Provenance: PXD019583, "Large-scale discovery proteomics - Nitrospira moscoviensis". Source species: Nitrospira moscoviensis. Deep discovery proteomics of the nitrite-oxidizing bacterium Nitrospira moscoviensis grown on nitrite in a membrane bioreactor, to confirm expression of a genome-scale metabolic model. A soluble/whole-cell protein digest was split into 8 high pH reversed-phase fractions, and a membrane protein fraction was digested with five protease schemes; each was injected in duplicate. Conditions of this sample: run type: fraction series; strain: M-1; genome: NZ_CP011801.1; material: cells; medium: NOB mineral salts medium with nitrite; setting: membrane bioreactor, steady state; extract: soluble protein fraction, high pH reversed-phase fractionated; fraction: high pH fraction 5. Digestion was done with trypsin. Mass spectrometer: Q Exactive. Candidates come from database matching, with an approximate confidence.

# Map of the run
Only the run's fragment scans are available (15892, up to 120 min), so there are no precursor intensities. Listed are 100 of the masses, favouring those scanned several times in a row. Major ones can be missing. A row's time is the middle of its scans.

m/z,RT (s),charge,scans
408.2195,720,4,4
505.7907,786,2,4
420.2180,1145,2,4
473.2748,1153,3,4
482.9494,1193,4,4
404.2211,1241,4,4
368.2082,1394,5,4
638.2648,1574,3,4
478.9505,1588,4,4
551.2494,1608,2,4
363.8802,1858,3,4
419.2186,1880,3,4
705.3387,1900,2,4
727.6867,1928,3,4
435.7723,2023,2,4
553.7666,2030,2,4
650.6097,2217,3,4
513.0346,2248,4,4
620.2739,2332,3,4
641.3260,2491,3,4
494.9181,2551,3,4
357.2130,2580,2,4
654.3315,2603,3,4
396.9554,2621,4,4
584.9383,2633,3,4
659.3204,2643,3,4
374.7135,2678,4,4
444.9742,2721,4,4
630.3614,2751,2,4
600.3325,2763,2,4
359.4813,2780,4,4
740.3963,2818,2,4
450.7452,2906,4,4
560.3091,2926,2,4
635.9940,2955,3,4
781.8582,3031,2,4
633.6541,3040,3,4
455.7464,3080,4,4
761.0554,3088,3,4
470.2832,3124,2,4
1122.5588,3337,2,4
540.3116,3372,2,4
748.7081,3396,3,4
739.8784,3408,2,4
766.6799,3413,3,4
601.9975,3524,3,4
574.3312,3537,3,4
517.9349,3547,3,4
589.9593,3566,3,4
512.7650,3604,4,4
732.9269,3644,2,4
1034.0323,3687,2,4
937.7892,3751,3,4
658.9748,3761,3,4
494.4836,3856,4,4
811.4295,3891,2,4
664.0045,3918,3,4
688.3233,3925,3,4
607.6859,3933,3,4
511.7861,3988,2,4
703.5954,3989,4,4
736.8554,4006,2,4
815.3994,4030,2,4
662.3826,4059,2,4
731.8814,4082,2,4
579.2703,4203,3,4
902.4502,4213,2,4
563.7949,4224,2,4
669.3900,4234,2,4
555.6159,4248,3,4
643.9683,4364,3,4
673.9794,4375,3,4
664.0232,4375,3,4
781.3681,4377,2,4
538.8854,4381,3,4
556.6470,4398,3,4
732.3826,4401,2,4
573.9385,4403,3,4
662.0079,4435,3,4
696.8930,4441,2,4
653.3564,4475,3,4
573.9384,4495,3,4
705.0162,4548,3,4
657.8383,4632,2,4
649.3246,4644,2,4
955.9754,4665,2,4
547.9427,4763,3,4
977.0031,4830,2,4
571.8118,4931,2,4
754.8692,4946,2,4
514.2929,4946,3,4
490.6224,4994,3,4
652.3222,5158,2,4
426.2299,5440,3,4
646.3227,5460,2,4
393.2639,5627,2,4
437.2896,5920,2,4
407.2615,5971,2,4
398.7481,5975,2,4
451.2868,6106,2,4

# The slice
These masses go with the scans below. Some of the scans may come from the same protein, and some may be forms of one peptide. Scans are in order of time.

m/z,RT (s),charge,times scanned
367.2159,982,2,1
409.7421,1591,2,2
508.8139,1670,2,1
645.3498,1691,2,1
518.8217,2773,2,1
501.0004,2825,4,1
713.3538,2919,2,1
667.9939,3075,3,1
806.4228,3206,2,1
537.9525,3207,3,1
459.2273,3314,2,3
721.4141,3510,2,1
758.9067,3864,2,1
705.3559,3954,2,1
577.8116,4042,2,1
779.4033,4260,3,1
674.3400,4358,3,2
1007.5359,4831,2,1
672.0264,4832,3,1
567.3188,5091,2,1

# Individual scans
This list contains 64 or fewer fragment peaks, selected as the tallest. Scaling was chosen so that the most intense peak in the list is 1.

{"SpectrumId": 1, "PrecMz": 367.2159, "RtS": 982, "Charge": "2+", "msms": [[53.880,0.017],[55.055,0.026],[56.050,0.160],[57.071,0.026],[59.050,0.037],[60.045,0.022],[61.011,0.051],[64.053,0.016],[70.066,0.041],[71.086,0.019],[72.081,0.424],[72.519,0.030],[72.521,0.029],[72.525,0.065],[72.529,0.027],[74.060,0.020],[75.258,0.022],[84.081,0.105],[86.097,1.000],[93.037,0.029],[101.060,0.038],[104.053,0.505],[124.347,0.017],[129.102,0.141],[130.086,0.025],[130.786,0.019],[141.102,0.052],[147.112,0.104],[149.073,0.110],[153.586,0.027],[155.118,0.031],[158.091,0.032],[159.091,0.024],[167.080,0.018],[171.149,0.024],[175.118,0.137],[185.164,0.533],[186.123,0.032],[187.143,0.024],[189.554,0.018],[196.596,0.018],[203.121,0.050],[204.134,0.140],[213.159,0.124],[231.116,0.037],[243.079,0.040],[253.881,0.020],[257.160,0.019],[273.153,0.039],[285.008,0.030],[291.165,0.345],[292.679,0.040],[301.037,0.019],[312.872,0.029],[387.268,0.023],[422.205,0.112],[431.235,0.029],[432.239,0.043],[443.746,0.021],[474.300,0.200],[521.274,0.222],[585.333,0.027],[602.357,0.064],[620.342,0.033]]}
Ions assigned: 60.045 [immonium S], 72.081 [immonium V], 84.081 [immonium K-NH3], 86.097 [immonium L/I], 104.053 [immonium M], 129.102 [y1-H2O], 130.086 [y1-NH3], 147.112 [y1], 185.164 [a2], 186.123 [y2-H2O], 203.121 [internal VM-CO], 204.134 [y2], 213.159 [b2], 231.116 [internal VM], 273.153 [y3-H2O], 291.165 [y3], 422.205 [y4], 521.274 [y5], 620.342 [y6]
Leading candidate: LVVMSGK
ID confidence: high, 99%
From: Iron-sulfur cluster carrier protein (NITMOv2_0339, A0A0K2G844)

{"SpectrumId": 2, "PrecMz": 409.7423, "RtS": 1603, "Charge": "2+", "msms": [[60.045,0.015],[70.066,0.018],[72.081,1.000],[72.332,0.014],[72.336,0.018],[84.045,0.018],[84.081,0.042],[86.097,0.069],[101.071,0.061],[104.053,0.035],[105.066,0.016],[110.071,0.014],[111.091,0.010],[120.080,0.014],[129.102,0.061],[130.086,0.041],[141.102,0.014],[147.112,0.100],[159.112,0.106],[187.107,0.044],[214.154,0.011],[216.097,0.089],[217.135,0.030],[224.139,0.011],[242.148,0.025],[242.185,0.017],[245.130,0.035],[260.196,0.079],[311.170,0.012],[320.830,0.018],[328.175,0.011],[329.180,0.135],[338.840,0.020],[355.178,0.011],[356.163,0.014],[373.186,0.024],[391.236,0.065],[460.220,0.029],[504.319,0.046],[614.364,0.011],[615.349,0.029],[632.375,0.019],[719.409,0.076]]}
Ions assigned: 60.045 [immonium S], 72.081 [immonium V], 84.045 [immonium Q-NH3], 84.081 [immonium K-NH3], 86.097 [immonium L/I], 101.071 [immonium Q], 104.053 [immonium M], 129.102 [y1-H2O], 130.086 [y1-NH3], 147.112 [y1], 159.112 [a2], 187.107 [b2], 214.154 [internal QL-CO], 216.097 [internal SQ], 217.135 [internal LM-CO], 242.148 [internal QL], 242.185 [y2-H2O], 245.130 [internal LM], 260.196 [y2], 311.170 [internal SQL-H2O], 329.180 [internal SQL], 373.186 [internal QLM], 391.236 [y3], 460.220 [internal SQLM], 504.319 [y4], 615.349 [y5-NH3], 632.375 [y5], 719.409 [y6]
Leading candidate: VSQLMLK
ID confidence: high, 99%
From: Protein translocase subunit SecA (secA, A0A0K2G7Q5)

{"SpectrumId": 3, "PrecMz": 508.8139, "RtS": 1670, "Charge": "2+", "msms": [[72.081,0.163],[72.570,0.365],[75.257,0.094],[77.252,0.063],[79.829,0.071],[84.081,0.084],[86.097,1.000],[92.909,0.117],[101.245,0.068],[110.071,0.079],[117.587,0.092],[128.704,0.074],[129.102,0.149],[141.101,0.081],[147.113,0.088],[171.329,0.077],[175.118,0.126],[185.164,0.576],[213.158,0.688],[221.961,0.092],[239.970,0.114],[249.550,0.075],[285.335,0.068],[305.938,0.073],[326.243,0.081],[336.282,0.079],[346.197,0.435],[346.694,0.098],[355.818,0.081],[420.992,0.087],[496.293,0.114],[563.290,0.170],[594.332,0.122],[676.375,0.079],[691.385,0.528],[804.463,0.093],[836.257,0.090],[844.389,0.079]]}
Ions assigned: 72.081 [immonium V], 84.081 [immonium K-NH3], 86.097 [immonium L/I], 129.102 [y1-H2O], 147.113 [y1], 185.164 [a2], 213.158 [b2], 326.243 [b3], 346.197 [y6++], 594.332 [y5], 691.385 [y6], 804.463 [y7]
Leading candidate: IVIPAGYRK
ID confidence: high, 99%
From: Transcriptional regulator, AbrB family (NITMOv2_3010, A0A0K2GEP4)

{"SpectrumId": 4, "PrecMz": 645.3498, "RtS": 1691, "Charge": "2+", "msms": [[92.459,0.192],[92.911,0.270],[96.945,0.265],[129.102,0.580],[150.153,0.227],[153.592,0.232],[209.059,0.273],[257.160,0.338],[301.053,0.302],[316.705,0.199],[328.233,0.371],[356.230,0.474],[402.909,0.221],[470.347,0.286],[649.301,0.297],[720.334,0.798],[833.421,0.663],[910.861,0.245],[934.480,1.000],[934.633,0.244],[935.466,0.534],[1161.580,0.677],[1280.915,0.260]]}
Ions assigned: 257.160 [b3], 328.233 [a4], 356.230 [b4], 649.301 [y6], 720.334 [y7], 833.421 [y8], 934.480 [y9], 1161.580 [y12]
Leading candidate: KGAVTIATNMAGR
ID confidence: fairly high, 90%
From: Protein translocase subunit SecA (secA, A0A0K2G7Q5)

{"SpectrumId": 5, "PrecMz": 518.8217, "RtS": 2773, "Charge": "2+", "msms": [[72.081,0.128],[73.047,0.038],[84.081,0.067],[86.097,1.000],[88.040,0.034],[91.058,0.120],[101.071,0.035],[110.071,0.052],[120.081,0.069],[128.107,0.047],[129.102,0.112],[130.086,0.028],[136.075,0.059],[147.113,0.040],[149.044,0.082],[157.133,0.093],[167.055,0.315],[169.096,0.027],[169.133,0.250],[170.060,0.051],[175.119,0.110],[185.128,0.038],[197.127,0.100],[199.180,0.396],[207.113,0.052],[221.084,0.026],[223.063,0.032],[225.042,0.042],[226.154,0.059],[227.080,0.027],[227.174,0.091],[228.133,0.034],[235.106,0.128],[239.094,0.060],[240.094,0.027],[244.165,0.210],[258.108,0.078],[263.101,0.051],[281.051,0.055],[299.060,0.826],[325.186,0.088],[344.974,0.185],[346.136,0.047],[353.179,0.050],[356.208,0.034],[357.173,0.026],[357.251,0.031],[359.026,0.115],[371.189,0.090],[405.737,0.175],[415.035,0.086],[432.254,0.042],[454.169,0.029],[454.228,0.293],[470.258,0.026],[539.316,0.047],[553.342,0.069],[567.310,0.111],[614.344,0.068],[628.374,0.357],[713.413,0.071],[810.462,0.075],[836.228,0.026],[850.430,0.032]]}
Ions assigned: 72.081 [immonium V], 84.081 [immonium K-NH3], 86.097 [immonium L/I], 101.071 [immonium Q], 129.102 [y1-H2O], 130.086 [y1-NH3], 147.113 [y1], 199.180 [a2], 226.154 [y2-H2O], 227.174 [b2], 244.165 [y2], 325.186 [internal PVQ], 353.179 [internal QEI-H2O], 357.173 [internal VQE], 357.251 [y3], 371.189 [internal QEI], 405.737 [y7++], 454.228 [internal PVQE], 470.258 [internal VQEI], 567.310 [internal PVQEI], 614.344 [y5], 713.413 [y6], 810.462 [y7]
Leading candidate: ILPVQEIPK
ID confidence: high, 99%
From: Phosphoglycerate kinase (pgk, A0A0K2G913)

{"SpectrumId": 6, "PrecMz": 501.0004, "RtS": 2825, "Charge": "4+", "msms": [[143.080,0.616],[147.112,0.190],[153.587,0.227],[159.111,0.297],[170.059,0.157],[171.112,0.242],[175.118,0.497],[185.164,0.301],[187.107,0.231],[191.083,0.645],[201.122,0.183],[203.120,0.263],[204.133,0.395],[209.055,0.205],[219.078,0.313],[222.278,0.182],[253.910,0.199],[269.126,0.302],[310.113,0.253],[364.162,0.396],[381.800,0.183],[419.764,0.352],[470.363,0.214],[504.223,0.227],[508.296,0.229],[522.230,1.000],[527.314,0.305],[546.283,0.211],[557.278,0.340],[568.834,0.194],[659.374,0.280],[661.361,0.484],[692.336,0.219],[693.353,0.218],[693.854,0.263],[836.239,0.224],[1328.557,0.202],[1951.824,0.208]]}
Ions assigned: 147.112 [y1], 159.111 [a2], 187.107 [b2], 204.133 [y2], 310.113 [internal GHD], 364.162 [y3], 504.223 [y5-H2O], 522.230 [y5], 692.336 [y7]
Leading candidate: VSMVGHDLKLDNGIGTC(cam)GK
ID confidence: fairly high, 90%
From: Putative peptidase (tldD, A0A0K2GAC9)

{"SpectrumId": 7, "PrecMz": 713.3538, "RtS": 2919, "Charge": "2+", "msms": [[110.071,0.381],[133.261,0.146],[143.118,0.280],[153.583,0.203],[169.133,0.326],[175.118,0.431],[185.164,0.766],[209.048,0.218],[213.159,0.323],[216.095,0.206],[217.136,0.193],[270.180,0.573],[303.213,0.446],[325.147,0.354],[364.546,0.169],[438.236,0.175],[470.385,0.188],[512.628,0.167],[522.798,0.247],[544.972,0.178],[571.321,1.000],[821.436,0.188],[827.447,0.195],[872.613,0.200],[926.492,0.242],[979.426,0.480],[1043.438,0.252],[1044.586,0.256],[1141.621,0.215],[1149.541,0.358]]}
Ions assigned: 175.118 [y1], 185.164 [a2], 213.159 [b2], 270.180 [b3], 1043.438 [y8]
Leading candidate: VLGIVENM(ox)SEYR
ID confidence: fairly high, 90%
From: Iron-sulfur cluster carrier protein (NITMOv2_0339, A0A0K2G844)

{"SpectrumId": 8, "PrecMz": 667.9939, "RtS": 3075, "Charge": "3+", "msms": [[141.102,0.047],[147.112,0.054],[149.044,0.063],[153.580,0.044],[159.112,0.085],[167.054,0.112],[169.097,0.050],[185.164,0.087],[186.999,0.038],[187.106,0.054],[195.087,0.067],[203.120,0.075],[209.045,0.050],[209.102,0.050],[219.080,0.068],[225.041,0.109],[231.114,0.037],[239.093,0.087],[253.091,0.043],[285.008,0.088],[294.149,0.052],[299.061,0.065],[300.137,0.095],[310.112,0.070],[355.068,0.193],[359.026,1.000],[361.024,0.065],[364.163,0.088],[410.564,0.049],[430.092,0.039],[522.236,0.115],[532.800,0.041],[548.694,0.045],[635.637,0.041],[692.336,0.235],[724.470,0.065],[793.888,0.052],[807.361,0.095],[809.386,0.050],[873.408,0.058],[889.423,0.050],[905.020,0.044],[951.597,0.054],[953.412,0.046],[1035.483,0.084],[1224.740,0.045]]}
Against scan 6, the neutral mass is about 0.99 Da heavier. Shared peaks include that scan's b2, y1, y3, y5 and y7.
Ions assigned: 147.112 [y1], 159.112 [a2], 169.097 [b2-H2O], 187.106 [b2], 300.137 [b3-H2O], 310.112 [internal GHD], 364.163 [y3], 522.236 [y5], 692.336 [y7], 807.361 [y8]
Leading candidate: VSMVGHDLKLDN(deam)GIGTC(cam)GK
ID confidence: medium, 70%
From: Putative peptidase (tldD, A0A0K2GAC9), if the peptide is right

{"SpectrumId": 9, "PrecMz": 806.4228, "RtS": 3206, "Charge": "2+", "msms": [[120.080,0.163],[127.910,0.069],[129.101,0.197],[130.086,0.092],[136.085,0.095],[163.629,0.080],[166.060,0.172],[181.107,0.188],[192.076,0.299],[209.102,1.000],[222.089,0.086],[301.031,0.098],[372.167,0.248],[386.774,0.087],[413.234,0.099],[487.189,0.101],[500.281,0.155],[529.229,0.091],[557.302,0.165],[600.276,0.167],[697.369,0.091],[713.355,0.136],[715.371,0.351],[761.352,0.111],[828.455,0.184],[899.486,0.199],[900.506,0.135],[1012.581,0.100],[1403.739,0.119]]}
Ions assigned: 129.101 [y1-H2O], 130.086 [y1-NH3], 181.107 [a2], 209.102 [b2], 372.167 [b3], 413.234 [internal DLLA], 487.189 [b4], 500.281 [y5], 557.302 [y6], 600.276 [b5], 697.369 [y8-H2O], 713.355 [b6], 715.371 [y8], 828.455 [y9], 899.486 [y10], 1012.581 [y11], 1403.739 [y14]
Leading candidate: AHYDLLAIGTGPAGQK
ID confidence: high, 99%
From: Soluble pyridine nucleotide transhydrogenase (sthA, A0A0K2G993)

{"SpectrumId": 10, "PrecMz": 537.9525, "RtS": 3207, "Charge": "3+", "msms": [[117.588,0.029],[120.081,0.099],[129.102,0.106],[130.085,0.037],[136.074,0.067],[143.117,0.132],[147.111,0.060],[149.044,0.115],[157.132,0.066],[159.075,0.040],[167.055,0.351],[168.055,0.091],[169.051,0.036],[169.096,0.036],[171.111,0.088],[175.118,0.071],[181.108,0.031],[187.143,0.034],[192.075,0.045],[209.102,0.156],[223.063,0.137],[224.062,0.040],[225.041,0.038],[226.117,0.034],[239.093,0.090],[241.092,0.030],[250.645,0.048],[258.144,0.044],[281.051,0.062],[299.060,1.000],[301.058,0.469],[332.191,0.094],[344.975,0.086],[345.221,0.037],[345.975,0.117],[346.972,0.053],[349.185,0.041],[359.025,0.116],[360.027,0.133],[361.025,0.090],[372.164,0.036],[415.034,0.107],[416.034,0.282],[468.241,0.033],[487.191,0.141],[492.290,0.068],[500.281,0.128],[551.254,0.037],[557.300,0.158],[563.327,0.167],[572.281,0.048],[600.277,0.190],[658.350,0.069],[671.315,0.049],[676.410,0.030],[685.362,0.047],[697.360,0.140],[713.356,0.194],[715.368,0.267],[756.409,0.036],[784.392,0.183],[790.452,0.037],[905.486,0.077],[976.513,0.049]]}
Same neutral mass as scan 9, in a different charge state and at about the same time. The peaks in common include that scan's b2, b3, b4, b5, b6, y5, y6 and y8.
Ions assigned: 129.102 [y1-H2O], 130.085 [y1-NH3], 136.074 [immonium Y], 147.111 [y1], 181.108 [a2], 209.102 [b2], 226.117 [internal GPA], 250.645 [y5++], 258.144 [y2-NH3], 332.191 [y3], 349.185 [y8-H2O++], 372.164 [b3], 487.191 [b4], 500.281 [y5], 557.300 [y6], 563.327 [y12++], 572.281 [a5], 600.277 [b5], 658.350 [y7], 685.362 [a6], 697.360 [y8-H2O], 713.356 [b6], 715.368 [y8], 784.392 [b7]
Leading candidate: AHYDLLAIGTGPAGQK
ID confidence: high, 99%
From: Soluble pyridine nucleotide transhydrogenase (sthA, A0A0K2G993)
Another precursor seems to contribute: VADNIAFGLR (2+), giving 171.111 [b2], 175.118 [y1], 345.221 [y3], 492.290 [y4], 676.410 [y6], 790.452 [y7], 976.513 [y9]

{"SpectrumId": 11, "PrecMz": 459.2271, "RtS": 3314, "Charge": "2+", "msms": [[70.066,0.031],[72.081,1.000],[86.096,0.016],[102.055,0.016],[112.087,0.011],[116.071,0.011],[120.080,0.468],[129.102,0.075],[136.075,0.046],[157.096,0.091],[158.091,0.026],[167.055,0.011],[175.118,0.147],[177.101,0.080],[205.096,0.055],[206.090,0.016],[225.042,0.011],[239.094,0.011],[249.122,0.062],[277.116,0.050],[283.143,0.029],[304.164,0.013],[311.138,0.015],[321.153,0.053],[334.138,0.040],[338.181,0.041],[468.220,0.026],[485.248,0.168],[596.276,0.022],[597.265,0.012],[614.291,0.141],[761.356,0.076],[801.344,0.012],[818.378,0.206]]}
Ions assigned: 72.081 [immonium V], 102.055 [immonium E], 112.087 [immonium R-NH3], 120.080 [immonium F], 129.102 [a2], 136.075 [immonium Y], 157.096 [b2], 158.091 [y1-NH3], 175.118 [y1], 177.101 [internal GF-CO], 205.096 [internal GF], 249.122 [internal FE-CO], 277.116 [internal FE], 283.143 [internal FY-CO], 304.164 [b3], 311.138 [internal FY], 321.153 [y2-NH3], 334.138 [internal GFE], 338.181 [y2], 468.220 [y3-NH3], 485.248 [y3], 596.276 [y4-H2O], 597.265 [y4-NH3], 614.291 [y4], 761.356 [y5], 818.378 [y6]
Leading candidate: VGFEFYR
ID confidence: high, 99%
From: Putative peptidase (tldD, A0A0K2GAC9)

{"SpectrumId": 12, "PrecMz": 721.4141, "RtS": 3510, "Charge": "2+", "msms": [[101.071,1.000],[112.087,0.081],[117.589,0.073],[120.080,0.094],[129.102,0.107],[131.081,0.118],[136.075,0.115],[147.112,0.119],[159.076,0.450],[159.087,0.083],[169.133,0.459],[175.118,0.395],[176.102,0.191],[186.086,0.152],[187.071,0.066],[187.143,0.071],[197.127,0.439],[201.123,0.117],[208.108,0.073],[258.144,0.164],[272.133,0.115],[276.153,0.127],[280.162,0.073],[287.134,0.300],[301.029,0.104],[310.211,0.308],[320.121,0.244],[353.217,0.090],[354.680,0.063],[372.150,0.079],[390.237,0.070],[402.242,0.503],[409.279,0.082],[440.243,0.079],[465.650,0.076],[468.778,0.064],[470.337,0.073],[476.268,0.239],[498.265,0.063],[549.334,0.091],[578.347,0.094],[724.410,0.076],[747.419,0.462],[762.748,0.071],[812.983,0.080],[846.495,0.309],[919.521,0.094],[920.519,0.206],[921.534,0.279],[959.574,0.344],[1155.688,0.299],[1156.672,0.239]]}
Ions assigned: 101.071 [immonium Q], 129.102 [y1-H2O], 131.081 [a2], 147.112 [y1], 159.076 [b2], 258.144 [y2-H2O], 276.153 [y2], 287.134 [b3], 310.211 [internal PVL], 409.279 [internal PVLV], 476.268 [y4], 578.347 [y11++], 747.419 [y7], 846.495 [y8], 959.574 [y9], 1155.688 [y11]
Leading candidate: TGQPVLVGTISIEK
ID confidence: high, 99%
From: Protein translocase subunit SecA (secA, A0A0K2G7Q5)

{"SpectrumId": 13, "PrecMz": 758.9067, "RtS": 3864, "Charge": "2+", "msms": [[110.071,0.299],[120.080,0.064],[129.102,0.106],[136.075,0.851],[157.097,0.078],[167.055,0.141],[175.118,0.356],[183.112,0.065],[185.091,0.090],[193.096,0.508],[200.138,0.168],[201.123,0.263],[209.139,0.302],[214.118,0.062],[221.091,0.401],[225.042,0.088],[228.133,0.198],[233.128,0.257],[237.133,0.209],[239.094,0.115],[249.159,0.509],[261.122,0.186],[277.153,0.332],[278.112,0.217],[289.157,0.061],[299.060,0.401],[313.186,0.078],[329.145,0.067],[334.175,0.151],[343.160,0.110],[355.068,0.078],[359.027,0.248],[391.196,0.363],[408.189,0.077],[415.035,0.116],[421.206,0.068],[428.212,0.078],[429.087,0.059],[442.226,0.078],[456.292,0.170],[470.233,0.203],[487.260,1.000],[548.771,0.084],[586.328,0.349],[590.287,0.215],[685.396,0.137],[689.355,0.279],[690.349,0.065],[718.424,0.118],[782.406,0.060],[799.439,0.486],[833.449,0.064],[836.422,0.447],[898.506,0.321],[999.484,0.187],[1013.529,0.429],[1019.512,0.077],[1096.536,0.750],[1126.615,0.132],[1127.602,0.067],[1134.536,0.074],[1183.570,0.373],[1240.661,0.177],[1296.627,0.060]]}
Ions assigned: 136.075 [immonium Y], 175.118 [y1], 200.138 [internal NL-CO], 214.118 [internal VN], 228.133 [internal NL], 249.159 [a2], 277.153 [b2], 278.112 [internal YN], 289.157 [y2], 313.186 [internal VNV], 329.145 [internal DVN], 343.160 [internal NLD], 391.196 [b3], 428.212 [internal DVNV], 442.226 [internal NLDV], 470.233 [y4-NH3], 487.260 [y4], 586.328 [y5], 685.396 [y6], 782.406 [y7-NH3], 799.439 [y7], 898.506 [y8], 1013.529 [y9], 1126.615 [y10], 1127.602 [b10], 1240.661 [y11]
Leading candidate: IYNLDVNVVPTNR
ID confidence: high, 99%
From: Protein translocase subunit SecA (secA, A0A0K2G7Q5)
Another precursor seems to contribute: GYISPYFVTNAER (2+), giving 221.091 [b2], 334.175 [b3], 421.206 [b4], 590.287 [y5], 689.355 [y6], 836.422 [y7], 999.484 [y8], 1096.536 [y9], 1183.570 [y10]

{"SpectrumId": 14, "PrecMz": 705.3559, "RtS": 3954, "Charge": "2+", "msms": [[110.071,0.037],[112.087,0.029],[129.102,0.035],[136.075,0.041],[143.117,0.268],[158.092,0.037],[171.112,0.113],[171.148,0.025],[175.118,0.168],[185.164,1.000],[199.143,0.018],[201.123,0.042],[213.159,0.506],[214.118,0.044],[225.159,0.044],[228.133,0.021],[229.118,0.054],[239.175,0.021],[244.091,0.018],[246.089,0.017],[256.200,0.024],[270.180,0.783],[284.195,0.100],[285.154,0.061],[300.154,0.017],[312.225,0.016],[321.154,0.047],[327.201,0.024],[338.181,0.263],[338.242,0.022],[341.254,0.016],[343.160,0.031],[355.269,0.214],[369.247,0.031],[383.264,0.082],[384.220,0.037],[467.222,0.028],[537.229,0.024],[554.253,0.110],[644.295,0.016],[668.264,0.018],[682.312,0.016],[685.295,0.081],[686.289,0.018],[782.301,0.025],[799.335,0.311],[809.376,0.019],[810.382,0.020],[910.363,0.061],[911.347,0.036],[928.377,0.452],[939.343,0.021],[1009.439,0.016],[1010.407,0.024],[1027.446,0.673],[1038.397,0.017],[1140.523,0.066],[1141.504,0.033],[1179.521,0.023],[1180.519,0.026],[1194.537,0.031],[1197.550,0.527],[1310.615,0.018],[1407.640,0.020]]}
Compared with scan 7, this peptide measures about 16.00 Da lighter. The peaks in common include that scan's b2, b3 and y1. Shifted by that mass: scan 7's y8 to 1027.446.
Ions assigned: 112.087 [immonium R-NH3], 136.075 [immonium Y], 143.117 [internal LG-CO], 158.092 [y1-NH3], 171.112 [internal LG], 175.118 [y1], 185.164 [a2], 201.123 [internal VE-CO], 213.159 [b2], 229.118 [internal VE], 244.091 [internal EN], 246.089 [internal NM], 270.180 [b3], 284.195 [internal LGI], 321.154 [y2-NH3], 338.181 [y2], 343.160 [internal VEN], 355.269 [a4], 383.264 [b4], 467.222 [y3], 537.229 [y4-NH3], 554.253 [y4], 668.264 [y5-NH3], 685.295 [y5], 799.335 [y6], 910.363 [y7-H2O], 911.347 [y7-NH3], 928.377 [y7], 1009.439 [y8-H2O], 1027.446 [y8], 1140.523 [y9], 1180.519 [y10-NH3], 1197.550 [y10]
Leading candidate: VLGIVENMSEYR
ID confidence: high, 99%
From: Iron-sulfur cluster carrier protein (NITMOv2_0339, A0A0K2G844)

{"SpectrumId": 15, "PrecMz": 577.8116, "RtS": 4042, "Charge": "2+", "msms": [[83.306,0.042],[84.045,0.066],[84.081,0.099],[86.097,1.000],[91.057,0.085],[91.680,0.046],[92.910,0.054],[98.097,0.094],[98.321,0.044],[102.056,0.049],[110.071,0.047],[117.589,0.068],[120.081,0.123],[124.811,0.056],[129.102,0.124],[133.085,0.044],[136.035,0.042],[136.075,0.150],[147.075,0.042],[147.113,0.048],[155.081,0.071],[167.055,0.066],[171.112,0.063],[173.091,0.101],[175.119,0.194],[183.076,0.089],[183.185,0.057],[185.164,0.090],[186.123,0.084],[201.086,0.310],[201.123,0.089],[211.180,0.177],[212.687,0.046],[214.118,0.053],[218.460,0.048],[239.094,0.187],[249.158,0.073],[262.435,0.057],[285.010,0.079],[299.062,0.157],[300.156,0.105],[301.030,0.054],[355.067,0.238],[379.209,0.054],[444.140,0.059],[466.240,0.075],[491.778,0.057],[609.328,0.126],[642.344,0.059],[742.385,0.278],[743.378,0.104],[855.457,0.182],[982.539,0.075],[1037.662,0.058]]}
Ions assigned: 84.045 [immonium E-H2O], 86.097 [immonium L/I], 102.056 [a1], 120.081 [immonium F], 136.075 [immonium Y], 171.112 [internal AV], 173.091 [a2], 175.119 [y1], 183.076 [b2-H2O], 201.086 [b2], 201.123 [internal LS], 300.156 [b3], 379.209 [y3], 466.240 [y4], 742.385 [y6], 855.457 [y7]
Leading candidate: EAVLYLSGFR
ID confidence: high, 99%
From: Soluble pyridine nucleotide transhydrogenase (sthA, A0A0K2G993)

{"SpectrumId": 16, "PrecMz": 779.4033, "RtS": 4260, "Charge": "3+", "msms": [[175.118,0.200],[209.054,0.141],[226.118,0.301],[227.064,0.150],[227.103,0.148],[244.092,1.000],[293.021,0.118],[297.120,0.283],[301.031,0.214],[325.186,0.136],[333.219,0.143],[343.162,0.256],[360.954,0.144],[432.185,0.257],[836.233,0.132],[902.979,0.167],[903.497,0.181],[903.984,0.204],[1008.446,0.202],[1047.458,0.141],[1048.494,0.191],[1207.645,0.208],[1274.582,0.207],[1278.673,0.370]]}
Ions assigned: 175.118 [y1], 227.064 [b2-NH3], 244.092 [b2], 343.162 [b3], 902.979 [y18++], 1207.645 [y11], 1278.673 [y12]
Leading candidate: DQVTSPGGTTIAGLHQLEQGGLR isolated at M+1
ID confidence: fairly high, 90%
From: Pyrroline-5-carboxylate reductase (proC, A0A0K2G8X8)

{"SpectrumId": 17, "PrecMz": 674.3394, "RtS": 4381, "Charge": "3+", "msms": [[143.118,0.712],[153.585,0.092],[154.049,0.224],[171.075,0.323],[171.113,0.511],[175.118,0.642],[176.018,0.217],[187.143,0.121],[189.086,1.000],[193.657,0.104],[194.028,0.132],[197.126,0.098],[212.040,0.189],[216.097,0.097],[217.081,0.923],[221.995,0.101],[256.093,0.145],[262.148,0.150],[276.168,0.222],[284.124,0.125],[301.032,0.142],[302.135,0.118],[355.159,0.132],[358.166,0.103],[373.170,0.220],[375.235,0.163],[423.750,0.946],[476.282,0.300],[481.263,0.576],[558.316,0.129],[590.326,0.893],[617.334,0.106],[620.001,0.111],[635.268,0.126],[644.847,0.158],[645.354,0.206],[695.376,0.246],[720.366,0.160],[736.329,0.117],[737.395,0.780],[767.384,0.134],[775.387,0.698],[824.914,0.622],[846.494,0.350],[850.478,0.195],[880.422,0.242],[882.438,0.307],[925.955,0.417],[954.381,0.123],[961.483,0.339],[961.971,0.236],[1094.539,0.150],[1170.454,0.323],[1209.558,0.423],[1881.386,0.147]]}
Ions assigned: 143.118 [a2], 171.113 [b2], 175.118 [y1], 284.124 [internal SDV-H2O], 302.135 [internal SDV], 355.159 [b4-H2O], 373.170 [b4], 423.750 [y7++], 481.263 [y8++], 558.316 [y4-NH3], 644.847 [y11++], 645.354 [y11++ 13C], 695.376 [y12++], 775.387 [y13++], 846.494 [y7], 882.438 [y15++], 925.955 [y16++]
Leading candidate: VASDVC(cam)TIVDDGTLPFRR
ID confidence: high, 99%
From: Putative peptidase (tldD, A0A0K2GAC9)
Another precursor seems to contribute: SEMSTFKDEDIFNTISR (3+), giving 217.081 [b2], 262.148 [y2], 375.235 [y3], 476.282 [y4], 590.326 [y5], 737.395 [y6], 850.478 [y7], 1094.539 [y9], 1170.454 [b10]

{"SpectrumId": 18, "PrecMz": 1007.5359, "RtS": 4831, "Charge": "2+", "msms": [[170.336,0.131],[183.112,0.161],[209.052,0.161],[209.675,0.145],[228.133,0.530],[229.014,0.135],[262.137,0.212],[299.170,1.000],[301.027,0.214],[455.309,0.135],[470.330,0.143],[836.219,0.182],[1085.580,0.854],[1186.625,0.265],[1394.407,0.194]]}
Ions assigned: 228.133 [b2], 262.137 [y2], 299.170 [b3], 1085.580 [y10], 1186.625 [y11]
Leading candidate: INALESSLTPLSDQALVDK
ID confidence: fairly high, 90%
From: Protein translocase subunit SecA (secA, A0A0K2G7Q5)

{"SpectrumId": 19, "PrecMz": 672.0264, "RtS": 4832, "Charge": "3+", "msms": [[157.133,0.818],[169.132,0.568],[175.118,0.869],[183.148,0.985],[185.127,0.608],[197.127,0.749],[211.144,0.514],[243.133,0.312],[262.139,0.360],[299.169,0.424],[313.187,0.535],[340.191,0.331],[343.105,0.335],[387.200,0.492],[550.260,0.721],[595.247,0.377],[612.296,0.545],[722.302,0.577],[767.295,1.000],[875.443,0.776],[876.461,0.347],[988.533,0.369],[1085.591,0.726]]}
Same neutral mass as scan 18, in a different charge state and at about the same time. Recurring here: scan 18's b3, y2 and y10.
Ions assigned: 262.139 [y2], 299.169 [b3], 875.443 [y8], 988.533 [y9], 1085.591 [y10]
Leading candidate: INALESSLTPLSDQALVDK
ID confidence: fairly high, 90%
From: Protein translocase subunit SecA (secA, A0A0K2G7Q5)

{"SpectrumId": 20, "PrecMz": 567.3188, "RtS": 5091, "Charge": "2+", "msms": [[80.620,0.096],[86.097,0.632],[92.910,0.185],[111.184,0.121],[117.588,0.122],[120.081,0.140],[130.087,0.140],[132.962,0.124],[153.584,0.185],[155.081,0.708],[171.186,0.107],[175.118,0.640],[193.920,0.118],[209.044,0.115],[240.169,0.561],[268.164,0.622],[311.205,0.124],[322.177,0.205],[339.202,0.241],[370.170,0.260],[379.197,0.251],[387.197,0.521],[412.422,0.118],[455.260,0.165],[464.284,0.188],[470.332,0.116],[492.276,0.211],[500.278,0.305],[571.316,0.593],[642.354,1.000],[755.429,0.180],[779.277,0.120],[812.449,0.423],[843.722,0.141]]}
Ions assigned: 86.097 [immonium L/I], 155.081 [internal PG], 175.118 [y1], 268.164 [internal LPG], 322.177 [b3], 339.202 [internal PGLA], 370.170 [y3-NH3], 379.197 [b4], 387.197 [y3], 455.260 [y9++], 464.284 [a5], 492.276 [b5], 500.278 [y4], 571.316 [y5], 642.354 [y6], 755.429 [y7], 812.449 [y8]
Leading candidate: (pyro)-QLPGLAALPDR
ID confidence: high, 99%
From: Phosphoglycerate kinase (pgk, A0A0K2G913)

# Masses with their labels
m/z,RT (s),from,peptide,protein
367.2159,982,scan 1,LVVMSGK,Iron-sulfur cluster carrier protein (A0A0K2G844)
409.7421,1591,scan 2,VSQLMLK,secA
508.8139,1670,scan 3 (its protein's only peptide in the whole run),IVIPAGYRK,"Transcriptional regulator, AbrB family (A0A0K2GEP4) (rests on one peptide)"
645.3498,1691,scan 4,KGAVTIATNMAGR,secA
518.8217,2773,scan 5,ILPVQEIPK,pgk
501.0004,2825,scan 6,VSMVGHDLKLDNGIGTC(cam)GK,tldD
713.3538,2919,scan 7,VLGIVENM(ox)SEYR,Iron-sulfur cluster carrier protein (A0A0K2G844)
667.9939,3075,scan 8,VSMVGHDLKLDN(deam)GIGTC(cam)GK (uncertain),"tldD, if the peptide is right"
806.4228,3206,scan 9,AHYDLLAIGTGPAGQK,sthA
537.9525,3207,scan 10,AHYDLLAIGTGPAGQK,sthA
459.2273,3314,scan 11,VGFEFYR,tldD
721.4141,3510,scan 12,TGQPVLVGTISIEK,secA
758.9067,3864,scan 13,IYNLDVNVVPTNR,secA
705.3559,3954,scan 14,VLGIVENMSEYR,Iron-sulfur cluster carrier protein (A0A0K2G844)
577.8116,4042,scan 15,EAVLYLSGFR,sthA
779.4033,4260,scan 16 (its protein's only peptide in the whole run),DQVTSPGGTTIAGLHQLEQGGLR isolated at M+1,proC (rests on one peptide)
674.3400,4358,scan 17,VASDVC(cam)TIVDDGTLPFRR,tldD
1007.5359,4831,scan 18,INALESSLTPLSDQALVDK,secA
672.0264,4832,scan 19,INALESSLTPLSDQALVDK,secA
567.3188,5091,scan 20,(pyro)-QLPGLAALPDR,pgk

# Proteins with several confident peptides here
- Scans 1, 7 and 14: 2 peptides of Iron-sulfur cluster carrier protein (NITMOv2_0339, A0A0K2G844). These scans cover residues 46-52 and 219-230 of its 308 residues.
- Scans 2, 4, 12, 13, 18 and 19: 5 peptides of Protein translocase subunit SecA (secA, A0A0K2G7Q5). These scans cover residues 28-46, 405-417, 449-462, 498-510 and 612-618 of its 907 residues.
- Scans 5 and 20: 2 peptides of Phosphoglycerate kinase (pgk, A0A0K2G913). These scans cover residues 284-292 and 387-397 of its 399 residues.
- Scans 6, 11 and 17: 3 peptides of Putative peptidase (tldD, A0A0K2GAC9). These scans cover residues 224-230, 301-318 and 450-468 of its 494 residues. Scan 8 may belong here too.
- Scans 9, 10 and 15: 2 peptides of Soluble pyridine nucleotide transhydrogenase (sthA, A0A0K2G993). These scans cover residues 2-17 and 55-64 of its 467 residues.